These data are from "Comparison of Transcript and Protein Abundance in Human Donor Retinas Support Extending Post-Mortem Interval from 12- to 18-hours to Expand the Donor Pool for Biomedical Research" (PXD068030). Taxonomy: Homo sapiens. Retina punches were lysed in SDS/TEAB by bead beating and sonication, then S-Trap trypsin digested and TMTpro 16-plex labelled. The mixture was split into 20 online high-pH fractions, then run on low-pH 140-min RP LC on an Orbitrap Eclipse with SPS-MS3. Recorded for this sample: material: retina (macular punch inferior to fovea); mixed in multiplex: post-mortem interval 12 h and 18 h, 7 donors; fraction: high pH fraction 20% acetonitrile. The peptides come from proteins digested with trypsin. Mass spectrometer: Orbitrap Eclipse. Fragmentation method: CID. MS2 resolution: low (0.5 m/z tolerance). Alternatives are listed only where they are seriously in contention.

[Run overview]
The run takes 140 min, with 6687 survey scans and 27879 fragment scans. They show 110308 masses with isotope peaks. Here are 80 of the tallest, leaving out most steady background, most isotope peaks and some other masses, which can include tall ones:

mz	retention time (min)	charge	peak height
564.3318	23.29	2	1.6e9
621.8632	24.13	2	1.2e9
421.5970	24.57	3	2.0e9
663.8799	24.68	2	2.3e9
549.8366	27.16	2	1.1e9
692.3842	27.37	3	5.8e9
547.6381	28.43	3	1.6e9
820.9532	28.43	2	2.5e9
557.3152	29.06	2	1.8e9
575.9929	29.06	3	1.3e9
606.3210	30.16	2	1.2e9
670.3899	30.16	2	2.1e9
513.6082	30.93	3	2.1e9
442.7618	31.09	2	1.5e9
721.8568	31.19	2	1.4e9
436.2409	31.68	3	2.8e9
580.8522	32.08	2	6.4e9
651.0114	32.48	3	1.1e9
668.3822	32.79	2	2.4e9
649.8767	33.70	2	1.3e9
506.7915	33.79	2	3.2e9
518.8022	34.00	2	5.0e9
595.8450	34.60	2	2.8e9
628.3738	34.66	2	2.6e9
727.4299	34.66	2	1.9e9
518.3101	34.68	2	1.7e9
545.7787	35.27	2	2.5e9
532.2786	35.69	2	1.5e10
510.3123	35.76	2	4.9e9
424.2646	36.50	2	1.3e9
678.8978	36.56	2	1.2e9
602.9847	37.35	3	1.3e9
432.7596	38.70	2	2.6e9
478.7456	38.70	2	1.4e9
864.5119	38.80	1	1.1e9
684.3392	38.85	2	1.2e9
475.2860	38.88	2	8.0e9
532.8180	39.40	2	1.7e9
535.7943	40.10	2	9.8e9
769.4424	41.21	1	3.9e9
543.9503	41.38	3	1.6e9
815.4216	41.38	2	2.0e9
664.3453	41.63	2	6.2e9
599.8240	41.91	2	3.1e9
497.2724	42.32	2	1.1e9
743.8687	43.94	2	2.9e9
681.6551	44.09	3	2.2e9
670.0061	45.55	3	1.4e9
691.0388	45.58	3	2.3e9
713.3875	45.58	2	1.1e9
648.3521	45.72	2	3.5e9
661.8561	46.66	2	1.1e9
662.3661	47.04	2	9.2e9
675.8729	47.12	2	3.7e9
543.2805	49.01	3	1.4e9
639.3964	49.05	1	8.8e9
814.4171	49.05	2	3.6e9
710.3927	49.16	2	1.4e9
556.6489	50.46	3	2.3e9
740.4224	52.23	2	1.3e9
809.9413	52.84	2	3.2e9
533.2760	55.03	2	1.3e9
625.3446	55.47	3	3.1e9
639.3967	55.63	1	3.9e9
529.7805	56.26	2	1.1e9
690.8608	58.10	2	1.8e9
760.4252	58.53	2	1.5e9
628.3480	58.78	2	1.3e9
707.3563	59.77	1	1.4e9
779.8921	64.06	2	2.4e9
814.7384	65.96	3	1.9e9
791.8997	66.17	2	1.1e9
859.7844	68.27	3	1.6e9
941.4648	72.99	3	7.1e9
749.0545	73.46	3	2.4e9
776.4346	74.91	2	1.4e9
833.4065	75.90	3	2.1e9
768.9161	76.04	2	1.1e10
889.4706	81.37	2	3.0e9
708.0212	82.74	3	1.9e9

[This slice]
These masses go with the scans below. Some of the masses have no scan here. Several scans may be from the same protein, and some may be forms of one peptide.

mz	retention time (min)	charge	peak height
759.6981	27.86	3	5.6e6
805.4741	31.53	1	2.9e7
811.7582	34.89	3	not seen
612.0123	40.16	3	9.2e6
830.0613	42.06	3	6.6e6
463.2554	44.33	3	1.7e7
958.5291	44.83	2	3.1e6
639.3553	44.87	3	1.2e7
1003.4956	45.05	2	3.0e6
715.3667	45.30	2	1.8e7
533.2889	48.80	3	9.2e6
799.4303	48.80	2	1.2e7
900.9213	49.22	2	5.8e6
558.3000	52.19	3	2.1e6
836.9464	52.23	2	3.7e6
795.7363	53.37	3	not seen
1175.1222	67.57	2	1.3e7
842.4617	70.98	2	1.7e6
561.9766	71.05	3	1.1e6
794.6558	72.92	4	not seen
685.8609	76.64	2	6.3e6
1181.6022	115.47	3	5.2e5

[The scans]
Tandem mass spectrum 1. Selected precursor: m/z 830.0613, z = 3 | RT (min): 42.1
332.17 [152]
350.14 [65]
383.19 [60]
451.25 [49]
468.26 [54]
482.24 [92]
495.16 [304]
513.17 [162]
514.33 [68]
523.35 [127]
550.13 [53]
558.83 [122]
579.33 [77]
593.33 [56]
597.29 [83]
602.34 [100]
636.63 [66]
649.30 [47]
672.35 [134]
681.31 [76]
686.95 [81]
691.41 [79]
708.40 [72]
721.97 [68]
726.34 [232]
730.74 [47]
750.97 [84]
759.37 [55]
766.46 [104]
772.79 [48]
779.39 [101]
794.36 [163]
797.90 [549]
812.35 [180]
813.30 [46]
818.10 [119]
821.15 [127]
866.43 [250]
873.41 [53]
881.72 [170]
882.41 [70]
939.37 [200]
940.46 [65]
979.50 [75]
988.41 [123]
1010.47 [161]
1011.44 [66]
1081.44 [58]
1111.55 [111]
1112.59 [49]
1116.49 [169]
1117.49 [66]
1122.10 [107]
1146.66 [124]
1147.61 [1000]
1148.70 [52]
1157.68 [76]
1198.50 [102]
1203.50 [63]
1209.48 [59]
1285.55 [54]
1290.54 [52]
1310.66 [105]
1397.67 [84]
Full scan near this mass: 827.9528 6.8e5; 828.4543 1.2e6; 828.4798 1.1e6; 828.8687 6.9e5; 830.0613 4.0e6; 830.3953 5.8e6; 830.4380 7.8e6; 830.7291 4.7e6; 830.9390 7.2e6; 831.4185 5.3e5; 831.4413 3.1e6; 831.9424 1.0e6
Sequence: (+304.21)-YGFSNDGASSSTANVEDVHAR
Certainty: near certain, 99%
From: 17S U2 SnRNP complex component HTATSF1 (HTATSF1, O43719)
Matched peaks: y3 (383.19) | b1 (468.26) | y4 (482.24) | y15-H2O^3 or b6^2 (495.16) | b7^2 (523.35) | b8^2 (558.83) | y5-H2O (579.33) | y5 (597.29) | b9^2 (602.34) | b3 (672.35) | y13^2 (686.95) | y6-H2O (708.40) | y6 (726.34) | y15^2 (750.97) | b4 (759.37) | b13-H2O^2 (766.46) | b5 (873.41) | b15^2 (881.72) | y8 (939.37) | y8 M+1 (940.46) | b6 (988.41) | y9 (1010.47) | y9 M+1 (1011.44) | y10 (1111.55) | y10 M+1 (1112.59) | b8 (1116.49) | b8 M+1 (1117.49) | b19^2 (1122.10) | b20^2 (1157.68) | y11 (1198.50) | b9 (1203.50) | y12 (1285.55) | b10 (1290.54)

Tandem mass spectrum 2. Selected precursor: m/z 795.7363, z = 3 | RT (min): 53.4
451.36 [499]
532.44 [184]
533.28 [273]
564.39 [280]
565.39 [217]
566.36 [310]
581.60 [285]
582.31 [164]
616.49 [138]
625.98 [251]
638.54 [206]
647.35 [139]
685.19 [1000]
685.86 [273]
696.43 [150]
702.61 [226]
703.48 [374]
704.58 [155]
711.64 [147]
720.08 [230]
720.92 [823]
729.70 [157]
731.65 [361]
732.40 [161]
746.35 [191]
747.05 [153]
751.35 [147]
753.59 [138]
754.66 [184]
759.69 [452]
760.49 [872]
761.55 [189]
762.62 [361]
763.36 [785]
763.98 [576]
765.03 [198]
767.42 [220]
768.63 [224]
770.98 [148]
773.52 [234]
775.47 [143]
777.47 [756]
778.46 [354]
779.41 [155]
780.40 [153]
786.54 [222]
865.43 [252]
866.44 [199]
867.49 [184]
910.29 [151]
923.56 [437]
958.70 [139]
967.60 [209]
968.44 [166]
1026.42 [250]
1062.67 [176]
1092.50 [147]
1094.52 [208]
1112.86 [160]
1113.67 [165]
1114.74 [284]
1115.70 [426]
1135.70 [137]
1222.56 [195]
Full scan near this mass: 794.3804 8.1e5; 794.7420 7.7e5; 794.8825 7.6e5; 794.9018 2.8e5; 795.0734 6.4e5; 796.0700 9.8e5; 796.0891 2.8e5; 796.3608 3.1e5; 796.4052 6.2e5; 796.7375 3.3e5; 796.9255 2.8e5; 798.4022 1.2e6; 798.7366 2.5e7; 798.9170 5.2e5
Sequence: (+304.21)-DQVIYPDSVDDMHDK(+304.21)
Certainty: near certain, 99%
From: ATP-binding cassette sub-family D member 2 (ABCD2, Q9UBJ2)
Matched peaks: y1 (451.36) | y2 (566.36) | y7^2 (582.31) | y8^2 (625.98) | b3 (647.35) | y3 (703.48) | y3 M+1 (704.58) | y10^2 (731.65) | b4 (760.49) | b4 M+1 (761.55) | b11-H2O^2 (767.42) | b5 (923.56) | b7 (1135.70) | b8 (1222.56)

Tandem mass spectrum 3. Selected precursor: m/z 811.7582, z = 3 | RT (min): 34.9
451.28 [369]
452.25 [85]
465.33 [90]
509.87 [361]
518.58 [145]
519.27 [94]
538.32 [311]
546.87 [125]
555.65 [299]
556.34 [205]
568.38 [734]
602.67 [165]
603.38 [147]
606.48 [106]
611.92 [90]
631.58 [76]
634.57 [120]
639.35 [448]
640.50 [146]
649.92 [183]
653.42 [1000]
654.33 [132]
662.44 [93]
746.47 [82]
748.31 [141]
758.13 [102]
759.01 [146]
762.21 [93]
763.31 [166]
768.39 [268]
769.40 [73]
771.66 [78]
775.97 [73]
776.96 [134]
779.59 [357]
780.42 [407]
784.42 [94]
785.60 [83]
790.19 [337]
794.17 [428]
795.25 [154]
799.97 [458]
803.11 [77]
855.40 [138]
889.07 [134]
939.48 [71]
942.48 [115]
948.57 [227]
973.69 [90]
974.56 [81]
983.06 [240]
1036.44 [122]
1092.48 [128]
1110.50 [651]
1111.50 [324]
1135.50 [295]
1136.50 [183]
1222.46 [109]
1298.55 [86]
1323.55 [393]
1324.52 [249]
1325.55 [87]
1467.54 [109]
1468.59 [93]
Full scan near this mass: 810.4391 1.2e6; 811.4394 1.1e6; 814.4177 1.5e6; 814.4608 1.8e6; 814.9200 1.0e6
Sequence: (+304.21)-QN(+0.98)QTTSAVSTPASSETSK(+304.21)
Certainty: toss-up, 50%
Competing matches: (+304.21)-QNQ(+0.98)TTSAVSTPASSETSK(+304.21) [long shot, 25%]; (+304.21)-Q(+0.98)NQTTSAVSTPASSETSK(+304.21) [long shot, 20%]
From: E3 SUMO-protein ligase RanBP2 (RANBP2, P49792)
Matched peaks (top candidate): y1 (451.28) | y1 M+1 (452.25) | y2 (538.32) | b8^2 (568.38) | y9^2 (606.48) | b9^2 (611.92) | y3 (639.35) | y3 M+1 (640.50) | y10^2 (649.92) | b10-H2O^2 (653.42) | b10^2 (662.44) | b12^2 (746.47) | y4 (768.39) | b13^2 (790.19) | y5 (855.40) | b15-H2O^2 (889.07) | b16-H2O^2 (939.48) | y6 (942.48) | b16^2 (948.57) | b17-H2O^2 (983.06) | b7 (1036.44) | y8 (1110.50) | y8 M+1 (1111.50) | b8 (1135.50) | b8 M+1 (1136.50) | b9 (1222.46) | y10 (1298.55) | b10 (1323.55) | b10 M+1 (1324.52)

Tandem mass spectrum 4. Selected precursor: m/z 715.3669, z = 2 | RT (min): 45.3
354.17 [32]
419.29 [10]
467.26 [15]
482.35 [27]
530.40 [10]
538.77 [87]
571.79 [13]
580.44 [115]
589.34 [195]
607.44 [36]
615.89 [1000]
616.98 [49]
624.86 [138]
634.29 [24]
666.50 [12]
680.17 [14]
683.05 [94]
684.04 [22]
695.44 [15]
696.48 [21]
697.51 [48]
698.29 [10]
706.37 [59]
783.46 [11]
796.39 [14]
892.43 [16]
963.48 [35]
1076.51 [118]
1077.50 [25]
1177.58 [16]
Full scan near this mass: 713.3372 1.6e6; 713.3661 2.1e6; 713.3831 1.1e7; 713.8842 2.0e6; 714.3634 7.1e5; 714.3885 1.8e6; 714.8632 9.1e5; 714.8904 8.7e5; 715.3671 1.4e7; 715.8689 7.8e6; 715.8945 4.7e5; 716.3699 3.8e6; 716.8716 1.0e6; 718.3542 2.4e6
Sequence: (+304.21)-NSQSGNALTAY
Certainty: near certain, 99%
From: Protein FAM210A (FAM210A, Q96ND0)
Matched peaks: y3 (354.17) | b1 (419.29) | y4 (467.26) | precursor-H2O^2 (706.37) | b6 (892.43) | b7 (963.48) | b8 (1076.51) | b8 M+1 (1077.50) | b9 (1177.58)

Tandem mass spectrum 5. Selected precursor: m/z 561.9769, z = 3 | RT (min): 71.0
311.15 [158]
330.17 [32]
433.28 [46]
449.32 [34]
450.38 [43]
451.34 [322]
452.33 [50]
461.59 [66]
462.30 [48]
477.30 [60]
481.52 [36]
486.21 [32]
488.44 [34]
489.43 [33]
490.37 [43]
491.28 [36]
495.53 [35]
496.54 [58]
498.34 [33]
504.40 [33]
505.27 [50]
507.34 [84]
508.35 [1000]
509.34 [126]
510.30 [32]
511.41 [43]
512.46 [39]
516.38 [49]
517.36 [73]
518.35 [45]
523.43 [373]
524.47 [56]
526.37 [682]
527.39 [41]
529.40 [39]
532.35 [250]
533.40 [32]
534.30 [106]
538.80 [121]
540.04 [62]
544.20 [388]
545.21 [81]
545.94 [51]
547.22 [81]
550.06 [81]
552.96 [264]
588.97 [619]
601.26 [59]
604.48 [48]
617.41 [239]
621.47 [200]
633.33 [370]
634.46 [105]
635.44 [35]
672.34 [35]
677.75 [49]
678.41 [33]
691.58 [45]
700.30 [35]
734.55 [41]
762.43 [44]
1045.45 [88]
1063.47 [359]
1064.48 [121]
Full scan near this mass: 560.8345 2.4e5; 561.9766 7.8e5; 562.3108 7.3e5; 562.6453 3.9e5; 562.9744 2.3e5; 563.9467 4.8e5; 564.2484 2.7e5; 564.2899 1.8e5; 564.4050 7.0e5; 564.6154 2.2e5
Sequence: TDIFGVEETAIGK(+304.21)
Certainty: near certain, 99%
From: Splicing factor 3A subunit 1 (SF3A1, Q15459)
Matched peaks: y3^2 (311.15) | b3 (330.17) | y1-H2O (433.28) | y1 (451.34) | y1 M+1 (452.33) | b4 (477.30) | y2-H2O (490.37) | y2 (508.35) | y2 M+1 (509.34) | b10-H2O^2 (523.43) | y7^2 (526.37) | b10^2 (532.35) | b5 (534.30) | b11^2 (588.97) | b12^2 (617.41) | y3 (621.47) | b6 (633.33) | b6 M+1 (634.46) | y11^2 (734.55) | b7 (762.43) | b10-H2O (1045.45) | b10 (1063.47) | b10 M+1 (1064.48)

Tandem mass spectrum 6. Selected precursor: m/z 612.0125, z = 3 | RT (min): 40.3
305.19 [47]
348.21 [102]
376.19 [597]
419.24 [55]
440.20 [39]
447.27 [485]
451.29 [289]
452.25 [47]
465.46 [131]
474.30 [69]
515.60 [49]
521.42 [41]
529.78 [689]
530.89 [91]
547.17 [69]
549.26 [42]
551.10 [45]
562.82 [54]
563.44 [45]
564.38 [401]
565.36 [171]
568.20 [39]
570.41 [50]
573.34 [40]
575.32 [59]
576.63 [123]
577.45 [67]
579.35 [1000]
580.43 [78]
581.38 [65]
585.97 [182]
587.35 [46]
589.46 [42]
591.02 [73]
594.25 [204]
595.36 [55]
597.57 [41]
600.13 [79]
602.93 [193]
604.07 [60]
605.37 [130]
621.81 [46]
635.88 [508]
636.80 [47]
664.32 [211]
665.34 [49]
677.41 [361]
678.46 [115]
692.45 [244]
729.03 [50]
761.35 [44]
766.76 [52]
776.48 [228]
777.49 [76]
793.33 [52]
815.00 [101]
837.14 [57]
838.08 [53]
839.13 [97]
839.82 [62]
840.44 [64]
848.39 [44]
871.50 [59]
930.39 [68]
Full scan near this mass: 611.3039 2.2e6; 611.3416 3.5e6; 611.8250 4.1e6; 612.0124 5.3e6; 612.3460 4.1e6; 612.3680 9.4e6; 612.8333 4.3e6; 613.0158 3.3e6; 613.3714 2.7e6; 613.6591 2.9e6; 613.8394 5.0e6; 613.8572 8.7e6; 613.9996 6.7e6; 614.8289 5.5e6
Sequence: (+304.21)-EDDEHQVIIK(+304.21)
Certainty: near certain, 99%
From: DmX-like protein 2 (DMXL2, Q8TDJ6)
Matched peaks: y6^3 (348.21) | y1 (451.29) | y1 M+1 (452.25) | b6^2 (529.78) | b2 (549.26) | y2 (564.38) | y2 M+1 (565.36) | b7^2 (579.35) | y7^2 (585.97) | b8^2 (635.88) | b3 (664.32) | b3 M+1 (665.34) | y3 (677.41) | y3 M+1 (678.46) | b9^2 (692.45) | y4 (776.48) | y4 M+1 (777.49) | b4 (793.33) | b5 (930.39)

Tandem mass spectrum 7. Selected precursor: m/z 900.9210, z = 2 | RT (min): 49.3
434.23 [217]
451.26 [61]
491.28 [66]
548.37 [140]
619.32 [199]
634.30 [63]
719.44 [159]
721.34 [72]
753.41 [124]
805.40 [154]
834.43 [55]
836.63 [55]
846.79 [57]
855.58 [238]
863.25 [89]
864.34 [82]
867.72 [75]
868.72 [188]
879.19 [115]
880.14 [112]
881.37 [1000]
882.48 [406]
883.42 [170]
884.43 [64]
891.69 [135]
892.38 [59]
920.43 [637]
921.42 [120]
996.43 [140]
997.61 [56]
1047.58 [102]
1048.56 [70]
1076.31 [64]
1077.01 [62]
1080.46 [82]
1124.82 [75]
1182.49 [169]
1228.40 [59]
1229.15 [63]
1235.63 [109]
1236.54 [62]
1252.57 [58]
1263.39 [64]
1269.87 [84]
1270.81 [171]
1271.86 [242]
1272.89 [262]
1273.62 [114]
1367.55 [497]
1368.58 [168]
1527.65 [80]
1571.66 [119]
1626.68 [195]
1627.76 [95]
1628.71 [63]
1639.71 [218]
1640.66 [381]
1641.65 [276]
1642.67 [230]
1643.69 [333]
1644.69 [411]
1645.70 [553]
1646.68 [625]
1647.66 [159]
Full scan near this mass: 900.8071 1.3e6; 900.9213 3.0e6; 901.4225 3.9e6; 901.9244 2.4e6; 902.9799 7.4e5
Sequence: (+304.21)-EGQWDC(+57.02)SSC(+57.02)LVR
Certainty: near certain, 99%
From: E3 SUMO-protein ligase RanBP2 (RANBP2, P49792)
Matched peaks: b1 (434.23) | b2 (491.28) | b3 (619.32) | y5 (634.30) | y6 (721.34) | b4 (805.40) | y7 (881.37) | y7 M+1 (882.48) | b5 (920.43) | b5 M+1 (921.42) | y8 (996.43) | y8 M+1 (997.61) | b6 (1080.46) | y9 (1182.49) | y11 (1367.55) | y11 M+1 (1368.58) | b10 (1527.65) | b11 (1626.68) | b11 M+1 (1627.76)

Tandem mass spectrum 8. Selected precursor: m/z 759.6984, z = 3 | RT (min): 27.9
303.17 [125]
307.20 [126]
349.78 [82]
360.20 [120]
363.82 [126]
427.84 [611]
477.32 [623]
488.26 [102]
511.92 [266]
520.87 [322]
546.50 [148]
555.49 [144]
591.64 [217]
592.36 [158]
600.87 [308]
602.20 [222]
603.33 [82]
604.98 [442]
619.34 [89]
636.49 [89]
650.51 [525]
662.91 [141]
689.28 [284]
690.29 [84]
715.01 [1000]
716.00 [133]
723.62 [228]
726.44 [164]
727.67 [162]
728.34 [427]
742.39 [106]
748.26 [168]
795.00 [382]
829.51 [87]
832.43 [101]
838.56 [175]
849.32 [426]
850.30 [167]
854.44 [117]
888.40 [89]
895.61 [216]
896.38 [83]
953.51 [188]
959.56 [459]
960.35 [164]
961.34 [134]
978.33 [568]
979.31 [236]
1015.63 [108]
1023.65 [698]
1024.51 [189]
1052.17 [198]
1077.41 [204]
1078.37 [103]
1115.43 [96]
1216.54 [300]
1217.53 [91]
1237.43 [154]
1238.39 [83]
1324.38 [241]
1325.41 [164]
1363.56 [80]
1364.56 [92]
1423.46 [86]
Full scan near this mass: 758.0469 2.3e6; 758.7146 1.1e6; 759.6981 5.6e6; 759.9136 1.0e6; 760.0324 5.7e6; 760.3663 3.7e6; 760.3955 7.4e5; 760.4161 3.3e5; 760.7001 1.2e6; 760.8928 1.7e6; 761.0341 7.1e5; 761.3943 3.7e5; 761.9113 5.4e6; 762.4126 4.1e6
Sequence: (+304.21)-HGNIQVSC(+57.02)VEC(+57.02)SNQQGR
Certainty: near certain, 99%
From: DmX-like protein 2 (DMXL2, Q8TDJ6)
Matched peaks: b3^2 (307.20) | y3 (360.20) | b4^2 (363.82) | b5^2 (427.84) | b6^2 (477.32) | y4 (488.26) | b7^2 (520.87) | b8^2 (600.87) | y5 (602.20) | y5 M+1 (603.33) | y10^2 (619.34) | b9^2 (650.51) | y11^2 (662.91) | y6 (689.28) | y6 M+1 (690.29) | b10^2 (715.01) | b4 (726.44) | b11^2 (795.00) | b12-H2O^2 (829.51) | b12^2 (838.56) | y7 (849.32) | y7 M+1 (850.30) | b5 (854.44) | b13^2 (895.61) | b6 (953.51) | b14^2 (959.56) | y8 (978.33) | y8 M+1 (979.31) | b15^2 (1023.65) | b16^2 (1052.17) | y9 (1077.41) | y9 M+1 (1078.37) | y10 (1237.43) | y10 M+1 (1238.39) | y11 (1324.38) | y11 M+1 (1325.41) | y12 (1423.46)

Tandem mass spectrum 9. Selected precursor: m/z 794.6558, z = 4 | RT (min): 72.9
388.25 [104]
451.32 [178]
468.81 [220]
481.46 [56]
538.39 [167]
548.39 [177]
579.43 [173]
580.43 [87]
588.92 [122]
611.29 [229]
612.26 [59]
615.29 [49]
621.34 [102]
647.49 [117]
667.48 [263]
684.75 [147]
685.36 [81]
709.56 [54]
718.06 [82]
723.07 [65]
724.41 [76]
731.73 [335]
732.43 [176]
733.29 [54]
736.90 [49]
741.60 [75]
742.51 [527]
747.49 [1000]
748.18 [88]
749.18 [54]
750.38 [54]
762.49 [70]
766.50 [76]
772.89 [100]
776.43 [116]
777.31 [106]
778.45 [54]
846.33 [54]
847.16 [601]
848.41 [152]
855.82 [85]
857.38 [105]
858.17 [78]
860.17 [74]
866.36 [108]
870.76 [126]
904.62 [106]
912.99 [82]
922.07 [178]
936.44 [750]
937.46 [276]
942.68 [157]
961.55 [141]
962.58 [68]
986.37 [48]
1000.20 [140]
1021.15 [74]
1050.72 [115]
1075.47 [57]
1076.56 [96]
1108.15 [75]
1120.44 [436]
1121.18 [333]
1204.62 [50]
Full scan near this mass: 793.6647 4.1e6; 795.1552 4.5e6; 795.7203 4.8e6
Sequence: (+304.21)-VESDLLDQEEMVDK(+304.21)PDIGSYER
Certainty: near certain, 99%
From: DmX-like protein 2 (DMXL2, Q8TDJ6)
Matched peaks: y8^2 (468.81) | y5 (611.29) | y5 M+1 (612.26) | y6 (724.41) | y10^2 (742.51) | b12^2 (847.16) | b5 (848.41) | y12^2 (857.38) | b13^2 (904.62) | y13^2 (922.07) | y8 (936.44) | y8 M+1 (937.46) | b6 (961.55) | b6 M+1 (962.58) | y14^2 (986.37) | y15^2 (1050.72) | b7 (1076.56) | y16^2 (1108.15) | b14^2 (1120.44) | b8 (1204.62)

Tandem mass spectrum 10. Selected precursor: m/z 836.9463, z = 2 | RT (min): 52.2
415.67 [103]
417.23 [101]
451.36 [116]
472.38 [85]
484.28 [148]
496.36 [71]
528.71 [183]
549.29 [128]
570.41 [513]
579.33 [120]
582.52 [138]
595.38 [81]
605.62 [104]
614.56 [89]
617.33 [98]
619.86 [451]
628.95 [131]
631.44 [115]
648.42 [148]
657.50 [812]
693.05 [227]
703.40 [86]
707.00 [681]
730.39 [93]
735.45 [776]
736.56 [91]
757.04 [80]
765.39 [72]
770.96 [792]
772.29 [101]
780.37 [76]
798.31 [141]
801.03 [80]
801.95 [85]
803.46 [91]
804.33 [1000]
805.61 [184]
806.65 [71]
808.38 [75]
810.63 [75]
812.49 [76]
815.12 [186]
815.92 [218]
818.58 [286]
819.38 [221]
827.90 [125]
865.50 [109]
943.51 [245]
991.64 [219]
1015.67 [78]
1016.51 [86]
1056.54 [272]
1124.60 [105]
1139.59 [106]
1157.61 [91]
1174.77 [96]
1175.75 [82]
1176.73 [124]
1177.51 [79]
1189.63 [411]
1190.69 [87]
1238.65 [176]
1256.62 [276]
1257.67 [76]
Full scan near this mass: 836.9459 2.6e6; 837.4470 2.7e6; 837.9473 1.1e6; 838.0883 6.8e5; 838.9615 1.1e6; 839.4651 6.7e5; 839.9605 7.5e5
Sequence: (+304.21)-EDGSHILTVGVGAN
Certainty: near certain, 99%
From: DmX-like protein 2 (DMXL2, Q8TDJ6)
Matched peaks: y5 (417.23) | b2 (549.29) | y7 (617.33) | b10^2 (657.50) | b11^2 (707.00) | y8 (730.39) | b12^2 (735.45) | b13^2 (770.96) | b5-H2O (812.49) | precursor-H2O^2 (827.90) | b6 (943.51) | b7 (1056.54) | y12 (1124.60) | b8-H2O (1139.59) | b8 (1157.61) | b9-H2O (1238.65) | b9 (1256.62) | b9 M+1 (1257.67)

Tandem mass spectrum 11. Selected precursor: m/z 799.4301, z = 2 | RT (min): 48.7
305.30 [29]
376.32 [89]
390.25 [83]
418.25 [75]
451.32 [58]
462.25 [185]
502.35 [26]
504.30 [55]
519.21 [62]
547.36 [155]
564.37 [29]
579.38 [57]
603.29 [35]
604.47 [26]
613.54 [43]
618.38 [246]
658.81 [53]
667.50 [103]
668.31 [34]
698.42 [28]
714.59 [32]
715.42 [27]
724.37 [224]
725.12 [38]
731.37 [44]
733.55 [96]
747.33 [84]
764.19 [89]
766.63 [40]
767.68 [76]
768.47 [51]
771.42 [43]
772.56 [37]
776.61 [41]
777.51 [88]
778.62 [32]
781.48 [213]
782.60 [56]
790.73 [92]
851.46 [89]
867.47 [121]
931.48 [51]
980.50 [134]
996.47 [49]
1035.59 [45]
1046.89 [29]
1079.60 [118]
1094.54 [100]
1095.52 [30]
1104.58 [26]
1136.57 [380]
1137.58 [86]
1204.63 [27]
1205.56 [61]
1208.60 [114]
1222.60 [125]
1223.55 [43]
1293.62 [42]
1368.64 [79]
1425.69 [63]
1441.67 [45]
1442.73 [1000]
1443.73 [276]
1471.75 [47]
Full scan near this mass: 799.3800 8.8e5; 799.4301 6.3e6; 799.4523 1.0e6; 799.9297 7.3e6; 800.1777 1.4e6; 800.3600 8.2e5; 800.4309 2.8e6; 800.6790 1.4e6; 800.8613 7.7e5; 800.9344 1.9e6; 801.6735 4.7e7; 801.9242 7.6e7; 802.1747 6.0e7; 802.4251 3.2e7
Sequence: (+304.21)-AQYEALVETNR
Certainty: near certain, 99%
Matched peaks: b1 (376.32) | y3 (390.25) | b2 (504.30) | y4 (519.21) | y5 (618.38) | b3 (667.50) | b3 M+1 (668.31) | y6 (731.37) | precursor-H2O^2 (790.73) | b5 (867.47) | y8 (931.48) | b6 (980.50) | b7 (1079.60) | y9 (1094.54) | y9 M+1 (1095.52) | y10-H2O (1204.63) | y10-NH3 (1205.56) | b8 (1208.60) | y10 (1222.60) | y10 M+1 (1223.55)

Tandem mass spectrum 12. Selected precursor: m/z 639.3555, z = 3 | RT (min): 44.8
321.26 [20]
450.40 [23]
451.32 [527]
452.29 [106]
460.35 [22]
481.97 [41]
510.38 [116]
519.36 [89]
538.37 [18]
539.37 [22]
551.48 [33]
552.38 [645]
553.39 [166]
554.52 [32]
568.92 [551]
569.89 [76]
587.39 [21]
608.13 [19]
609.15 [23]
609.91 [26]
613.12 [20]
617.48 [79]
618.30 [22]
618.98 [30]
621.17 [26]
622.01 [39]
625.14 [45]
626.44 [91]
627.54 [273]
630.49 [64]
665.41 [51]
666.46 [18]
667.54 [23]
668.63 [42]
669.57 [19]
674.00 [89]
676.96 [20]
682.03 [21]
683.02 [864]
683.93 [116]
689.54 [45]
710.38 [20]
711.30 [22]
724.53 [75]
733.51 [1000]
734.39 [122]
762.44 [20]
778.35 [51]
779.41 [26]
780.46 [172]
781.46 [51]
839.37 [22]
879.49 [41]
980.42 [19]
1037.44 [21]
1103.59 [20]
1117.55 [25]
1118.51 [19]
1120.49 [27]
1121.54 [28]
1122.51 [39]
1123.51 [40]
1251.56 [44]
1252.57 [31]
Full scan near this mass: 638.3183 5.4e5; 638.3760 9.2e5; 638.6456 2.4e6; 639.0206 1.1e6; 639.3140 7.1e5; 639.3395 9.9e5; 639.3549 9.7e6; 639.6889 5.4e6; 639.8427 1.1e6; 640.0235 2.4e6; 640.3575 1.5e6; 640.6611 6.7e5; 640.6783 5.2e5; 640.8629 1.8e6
Sequence: (+304.21)-EASGETTGVDITK(+304.21)
Certainty: near certain, 99%
From: Zinc finger CCCH domain-containing protein 11A (ZC3H11A, O75152)
Matched peaks: y1 (451.32) | y1 M+1 (452.29) | b8-H2O^2 or y7-H2O^2 (510.38) | b8^2 or y7^2 (519.36) | y2 (552.38) | y2 M+1 (553.39) | b9^2 (568.92) | b10^2 (626.44) | y3 (665.41) | y3 M+1 (666.46) | b11-H2O^2 (674.00) | b11^2 (683.02) | b12^2 (733.51) | b5 (778.35) | b5 M+1 (779.41) | y4 (780.46) | y4 M+1 (781.46) | b7 (980.42) | b8 (1037.44) | b10 (1251.56) | b10 M+1 (1252.57)

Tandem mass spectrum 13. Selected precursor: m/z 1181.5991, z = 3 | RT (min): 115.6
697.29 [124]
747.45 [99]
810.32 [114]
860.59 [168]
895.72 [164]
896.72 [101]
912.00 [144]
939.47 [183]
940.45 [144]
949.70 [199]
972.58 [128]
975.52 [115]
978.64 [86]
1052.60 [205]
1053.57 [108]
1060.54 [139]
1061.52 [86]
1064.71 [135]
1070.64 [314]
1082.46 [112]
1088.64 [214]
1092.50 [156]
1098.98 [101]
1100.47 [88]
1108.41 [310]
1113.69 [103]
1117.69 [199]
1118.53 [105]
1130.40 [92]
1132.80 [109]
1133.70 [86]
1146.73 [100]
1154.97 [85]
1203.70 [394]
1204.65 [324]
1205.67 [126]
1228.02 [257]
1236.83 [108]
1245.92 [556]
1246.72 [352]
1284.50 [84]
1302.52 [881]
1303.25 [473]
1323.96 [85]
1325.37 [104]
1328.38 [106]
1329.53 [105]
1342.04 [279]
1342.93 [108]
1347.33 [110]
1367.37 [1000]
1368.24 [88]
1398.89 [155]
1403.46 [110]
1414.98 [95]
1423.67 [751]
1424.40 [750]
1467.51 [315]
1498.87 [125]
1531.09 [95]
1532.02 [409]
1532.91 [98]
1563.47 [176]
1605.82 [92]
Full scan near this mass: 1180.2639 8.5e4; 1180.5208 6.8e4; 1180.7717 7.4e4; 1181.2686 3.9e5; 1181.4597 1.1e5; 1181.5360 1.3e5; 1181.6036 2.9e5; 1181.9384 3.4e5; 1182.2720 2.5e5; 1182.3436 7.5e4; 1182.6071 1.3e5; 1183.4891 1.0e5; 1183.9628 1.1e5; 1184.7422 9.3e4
Sequence: (+304.21)-LEAEIDLDPGK(+304.21)DEDDLLLELSEM(+15.99)IDS with an M+1 precursor
Certainty: very likely, 90%
From: Zinc finger CCCH domain-containing protein 11A (ZC3H11A, O75152)
Matched peaks: y6 (697.29) | b4 (747.45) | y7 (810.32) | b5 (860.59) | b11^2 (895.72) | y8 (939.47) | b6 (975.52) | y9 (1052.60) | y9 M+1 (1053.57) | b7-H2O (1070.64) | b7 (1088.64) | b15^2 (1132.80) | b8 (1203.70) | b8 M+1 (1204.65) | b17-H2O^2 (1236.83) | b17^2 (1245.92) | y20^2 (1284.50) | b18^2 (1302.52) | y21^2 (1342.04) | b20^2 (1423.67)

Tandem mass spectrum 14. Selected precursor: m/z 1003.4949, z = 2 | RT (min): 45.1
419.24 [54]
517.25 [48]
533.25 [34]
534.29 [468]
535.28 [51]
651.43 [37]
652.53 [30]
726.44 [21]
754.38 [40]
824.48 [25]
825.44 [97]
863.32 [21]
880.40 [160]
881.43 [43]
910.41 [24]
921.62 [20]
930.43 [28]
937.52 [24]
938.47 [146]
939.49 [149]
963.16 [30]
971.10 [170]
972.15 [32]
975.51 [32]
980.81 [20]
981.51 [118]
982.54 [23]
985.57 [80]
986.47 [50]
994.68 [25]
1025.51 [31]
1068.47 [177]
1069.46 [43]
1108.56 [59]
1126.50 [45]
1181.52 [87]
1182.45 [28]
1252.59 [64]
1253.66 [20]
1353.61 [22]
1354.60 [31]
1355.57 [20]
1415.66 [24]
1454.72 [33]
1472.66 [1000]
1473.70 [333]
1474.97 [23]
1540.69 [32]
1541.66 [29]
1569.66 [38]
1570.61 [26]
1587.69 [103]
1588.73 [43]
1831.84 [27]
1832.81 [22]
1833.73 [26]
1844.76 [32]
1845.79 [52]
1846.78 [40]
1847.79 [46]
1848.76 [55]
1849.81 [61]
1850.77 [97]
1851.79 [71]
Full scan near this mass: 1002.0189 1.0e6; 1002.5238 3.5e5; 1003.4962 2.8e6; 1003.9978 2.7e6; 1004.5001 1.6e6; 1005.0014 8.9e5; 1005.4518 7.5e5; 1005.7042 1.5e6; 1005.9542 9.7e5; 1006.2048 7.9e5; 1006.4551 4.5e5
Sequence: (+304.21)-NN(+0.98)GYAISTPTSEQYR
Certainty: near certain, 99%
From: 2-oxoisovalerate dehydrogenase subunit alpha, mitochondrial (BCKDHA, P12694)
Matched peaks: b1 (419.24) | b2-NH3 (517.25) | b2 (534.29) | b2 M+1 (535.28) | a4 (726.44) | b4 (754.38) | b5 (825.44) | y7-NH3 (863.32) | y7 (880.40) | y7 M+1 (881.43) | a6 (910.41) | b6 (938.47) | y8 (981.51) | y8 M+1 (982.54) | b7 (1025.51) | y9 (1068.47) | y9 M+1 (1069.46) | b8-H2O (1108.56) | b8 (1126.50) | y10 (1181.52) | y10 M+1 (1182.45) | y11 (1252.59) | y11 M+1 (1253.66) | y12 (1415.66) | y13-H2O (1454.72) | y13 (1472.66) | y13 M+1 (1473.70) | b12 (1540.69) | b12 M+1 (1541.66) | y14-H2O (1569.66) | y14 (1587.69) | y14 M+1 (1588.73) | b14 (1831.84) | b14 M+1 (1832.81)

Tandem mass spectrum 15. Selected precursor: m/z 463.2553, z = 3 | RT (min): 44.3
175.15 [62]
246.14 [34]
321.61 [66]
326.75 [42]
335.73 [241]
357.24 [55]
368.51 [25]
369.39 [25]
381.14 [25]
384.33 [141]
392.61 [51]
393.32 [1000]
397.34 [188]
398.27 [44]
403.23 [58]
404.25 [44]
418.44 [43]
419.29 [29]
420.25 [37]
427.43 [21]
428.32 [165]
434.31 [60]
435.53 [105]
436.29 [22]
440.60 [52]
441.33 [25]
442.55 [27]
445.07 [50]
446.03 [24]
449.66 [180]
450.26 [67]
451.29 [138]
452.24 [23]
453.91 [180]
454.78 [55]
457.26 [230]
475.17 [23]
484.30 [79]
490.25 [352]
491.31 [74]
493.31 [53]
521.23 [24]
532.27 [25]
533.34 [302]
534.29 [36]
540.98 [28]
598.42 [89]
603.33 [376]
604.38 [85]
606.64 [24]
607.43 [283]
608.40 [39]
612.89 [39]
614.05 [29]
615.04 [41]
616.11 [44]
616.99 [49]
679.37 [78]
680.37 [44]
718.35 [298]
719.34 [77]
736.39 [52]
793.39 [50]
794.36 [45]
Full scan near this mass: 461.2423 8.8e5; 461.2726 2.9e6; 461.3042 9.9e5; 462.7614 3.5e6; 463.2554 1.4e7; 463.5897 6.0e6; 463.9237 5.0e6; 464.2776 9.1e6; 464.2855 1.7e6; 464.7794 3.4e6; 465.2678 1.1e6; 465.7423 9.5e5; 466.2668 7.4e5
Sequence: (+304.21)-LDHDLSLDR
Certainty: near certain, 99%
From: DmX-like protein 2 (DMXL2, Q8TDJ6)
Matched peaks: y1 (175.15) | b3^2 (335.73) | b4-H2O^2 (384.33) | b4^2 (393.32) | y3 (403.23) | y7^2 (428.32) | b5^2 (449.66) | precursor-H2O^3 (457.26) | y4 (490.25) | y4 M+1 (491.31) | b2 (533.34) | b2 M+1 (534.29) | b8-H2O^2 (598.42) | y5 (603.33) | y5 M+1 (604.38) | b8^2 (607.43) | y6 (718.35) | y6 M+1 (719.34)

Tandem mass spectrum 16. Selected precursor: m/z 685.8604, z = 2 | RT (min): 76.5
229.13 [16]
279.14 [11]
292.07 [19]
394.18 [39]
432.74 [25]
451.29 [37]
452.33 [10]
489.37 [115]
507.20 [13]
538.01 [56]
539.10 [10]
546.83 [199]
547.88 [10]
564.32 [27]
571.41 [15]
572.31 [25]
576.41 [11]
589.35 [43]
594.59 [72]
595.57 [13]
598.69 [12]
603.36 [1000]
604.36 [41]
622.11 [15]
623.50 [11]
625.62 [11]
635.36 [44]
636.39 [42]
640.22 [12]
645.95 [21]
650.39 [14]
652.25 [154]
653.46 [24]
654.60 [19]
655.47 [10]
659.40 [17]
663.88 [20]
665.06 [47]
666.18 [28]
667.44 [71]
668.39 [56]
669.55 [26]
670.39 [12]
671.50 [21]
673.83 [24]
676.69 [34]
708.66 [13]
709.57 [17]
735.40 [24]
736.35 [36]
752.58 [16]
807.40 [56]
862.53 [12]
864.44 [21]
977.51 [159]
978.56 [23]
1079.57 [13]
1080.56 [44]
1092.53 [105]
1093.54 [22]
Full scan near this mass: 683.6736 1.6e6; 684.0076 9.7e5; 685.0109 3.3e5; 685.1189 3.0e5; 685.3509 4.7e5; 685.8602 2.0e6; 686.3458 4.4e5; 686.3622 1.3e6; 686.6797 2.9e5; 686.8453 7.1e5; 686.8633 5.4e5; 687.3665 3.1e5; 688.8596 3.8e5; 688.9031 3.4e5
Sequence: (+304.21)-ESNTAGIDIF
Certainty: likely, 65%
Competing matches: (+304.21)-ESNTAGLDIF [long shot, 30%]
From: Chloride intracellular channel protein 1 (CLIC1, O00299) (or a close relative)
Matched peaks (top candidate): y3 (394.18) | y4-H2O or b7^2 (489.37) | y5 (564.32) | b5 (807.40) | b6 (864.44) | b7 (977.51) | b7 M+1 (978.56) | b8 (1092.53) | b8 M+1 (1093.54)

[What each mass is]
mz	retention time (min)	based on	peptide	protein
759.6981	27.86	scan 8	(+304.21)-HGNIQVSC(+57.02)VEC(+57.02)SNQQGR	DMXL2
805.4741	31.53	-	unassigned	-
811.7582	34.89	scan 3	(+304.21)-QN(+0.98)QTTSAVSTPASSETSK(+304.21) (site uncertain)	RANBP2
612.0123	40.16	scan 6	(+304.21)-EDDEHQVIIK(+304.21)	DMXL2
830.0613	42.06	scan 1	(+304.21)-YGFSNDGASSSTANVEDVHAR	HTATSF1
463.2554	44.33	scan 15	(+304.21)-LDHDLSLDR	DMXL2
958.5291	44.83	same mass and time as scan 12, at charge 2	(+304.21)-EASGETTGVDITK(+304.21)	ZC3H11A
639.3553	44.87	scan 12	(+304.21)-EASGETTGVDITK(+304.21)	ZC3H11A
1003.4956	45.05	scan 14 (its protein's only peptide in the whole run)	(+304.21)-NN(+0.98)GYAISTPTSEQYR	BCKDHA (rests on one peptide)
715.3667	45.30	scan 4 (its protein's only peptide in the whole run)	(+304.21)-NSQSGNALTAY	FAM210A (rests on one peptide)
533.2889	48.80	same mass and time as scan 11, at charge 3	(+304.21)-AQYEALVETNR	-
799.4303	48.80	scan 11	(+304.21)-AQYEALVETNR	-
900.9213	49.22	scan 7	(+304.21)-EGQWDC(+57.02)SSC(+57.02)LVR	RANBP2
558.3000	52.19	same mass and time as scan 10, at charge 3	(+304.21)-EDGSHILTVGVGAN	DMXL2
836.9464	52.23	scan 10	(+304.21)-EDGSHILTVGVGAN	DMXL2
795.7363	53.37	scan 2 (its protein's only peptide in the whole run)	(+304.21)-DQVIYPDSVDDMHDK(+304.21)	ABCD2 (rests on one peptide)
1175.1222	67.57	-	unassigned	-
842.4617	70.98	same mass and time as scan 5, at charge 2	TDIFGVEETAIGK(+304.21)	SF3A1
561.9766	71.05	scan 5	TDIFGVEETAIGK(+304.21)	SF3A1
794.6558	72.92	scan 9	(+304.21)-VESDLLDQEEMVDK(+304.21)PDIGSYER	DMXL2
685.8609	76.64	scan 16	(+304.21)-ESNTAGIDIF (I or L uncertain)	CLIC1 (or a close relative)
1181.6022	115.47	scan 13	(+304.21)-LEAEIDLDPGK(+304.21)DEDDLLLELSEM(+15.99)IDS with an M+1 precursor	ZC3H11A

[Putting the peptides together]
- Scans 3 and 7: 2 peptides of E3 SUMO-protein ligase RanBP2 (RANBP2, P49792). These scans cover residues 1544-1555 and 1635-1652 of its 3224 residues.
- Scans 6, 8, 9, 10 and 15: 5 peptides of DmX-like protein 2 (DMXL2, Q8TDJ6). These scans cover residues 55-71, 446-454, 1177-1190, 1822-1831 and 2105-2126 of its 3036 residues.
- Scans 12 and 13: 2 peptides of Zinc finger CCCH domain-containing protein 11A (ZC3H11A, O75152). These scans cover residues 541-553 and 785-810 of its 810 residues.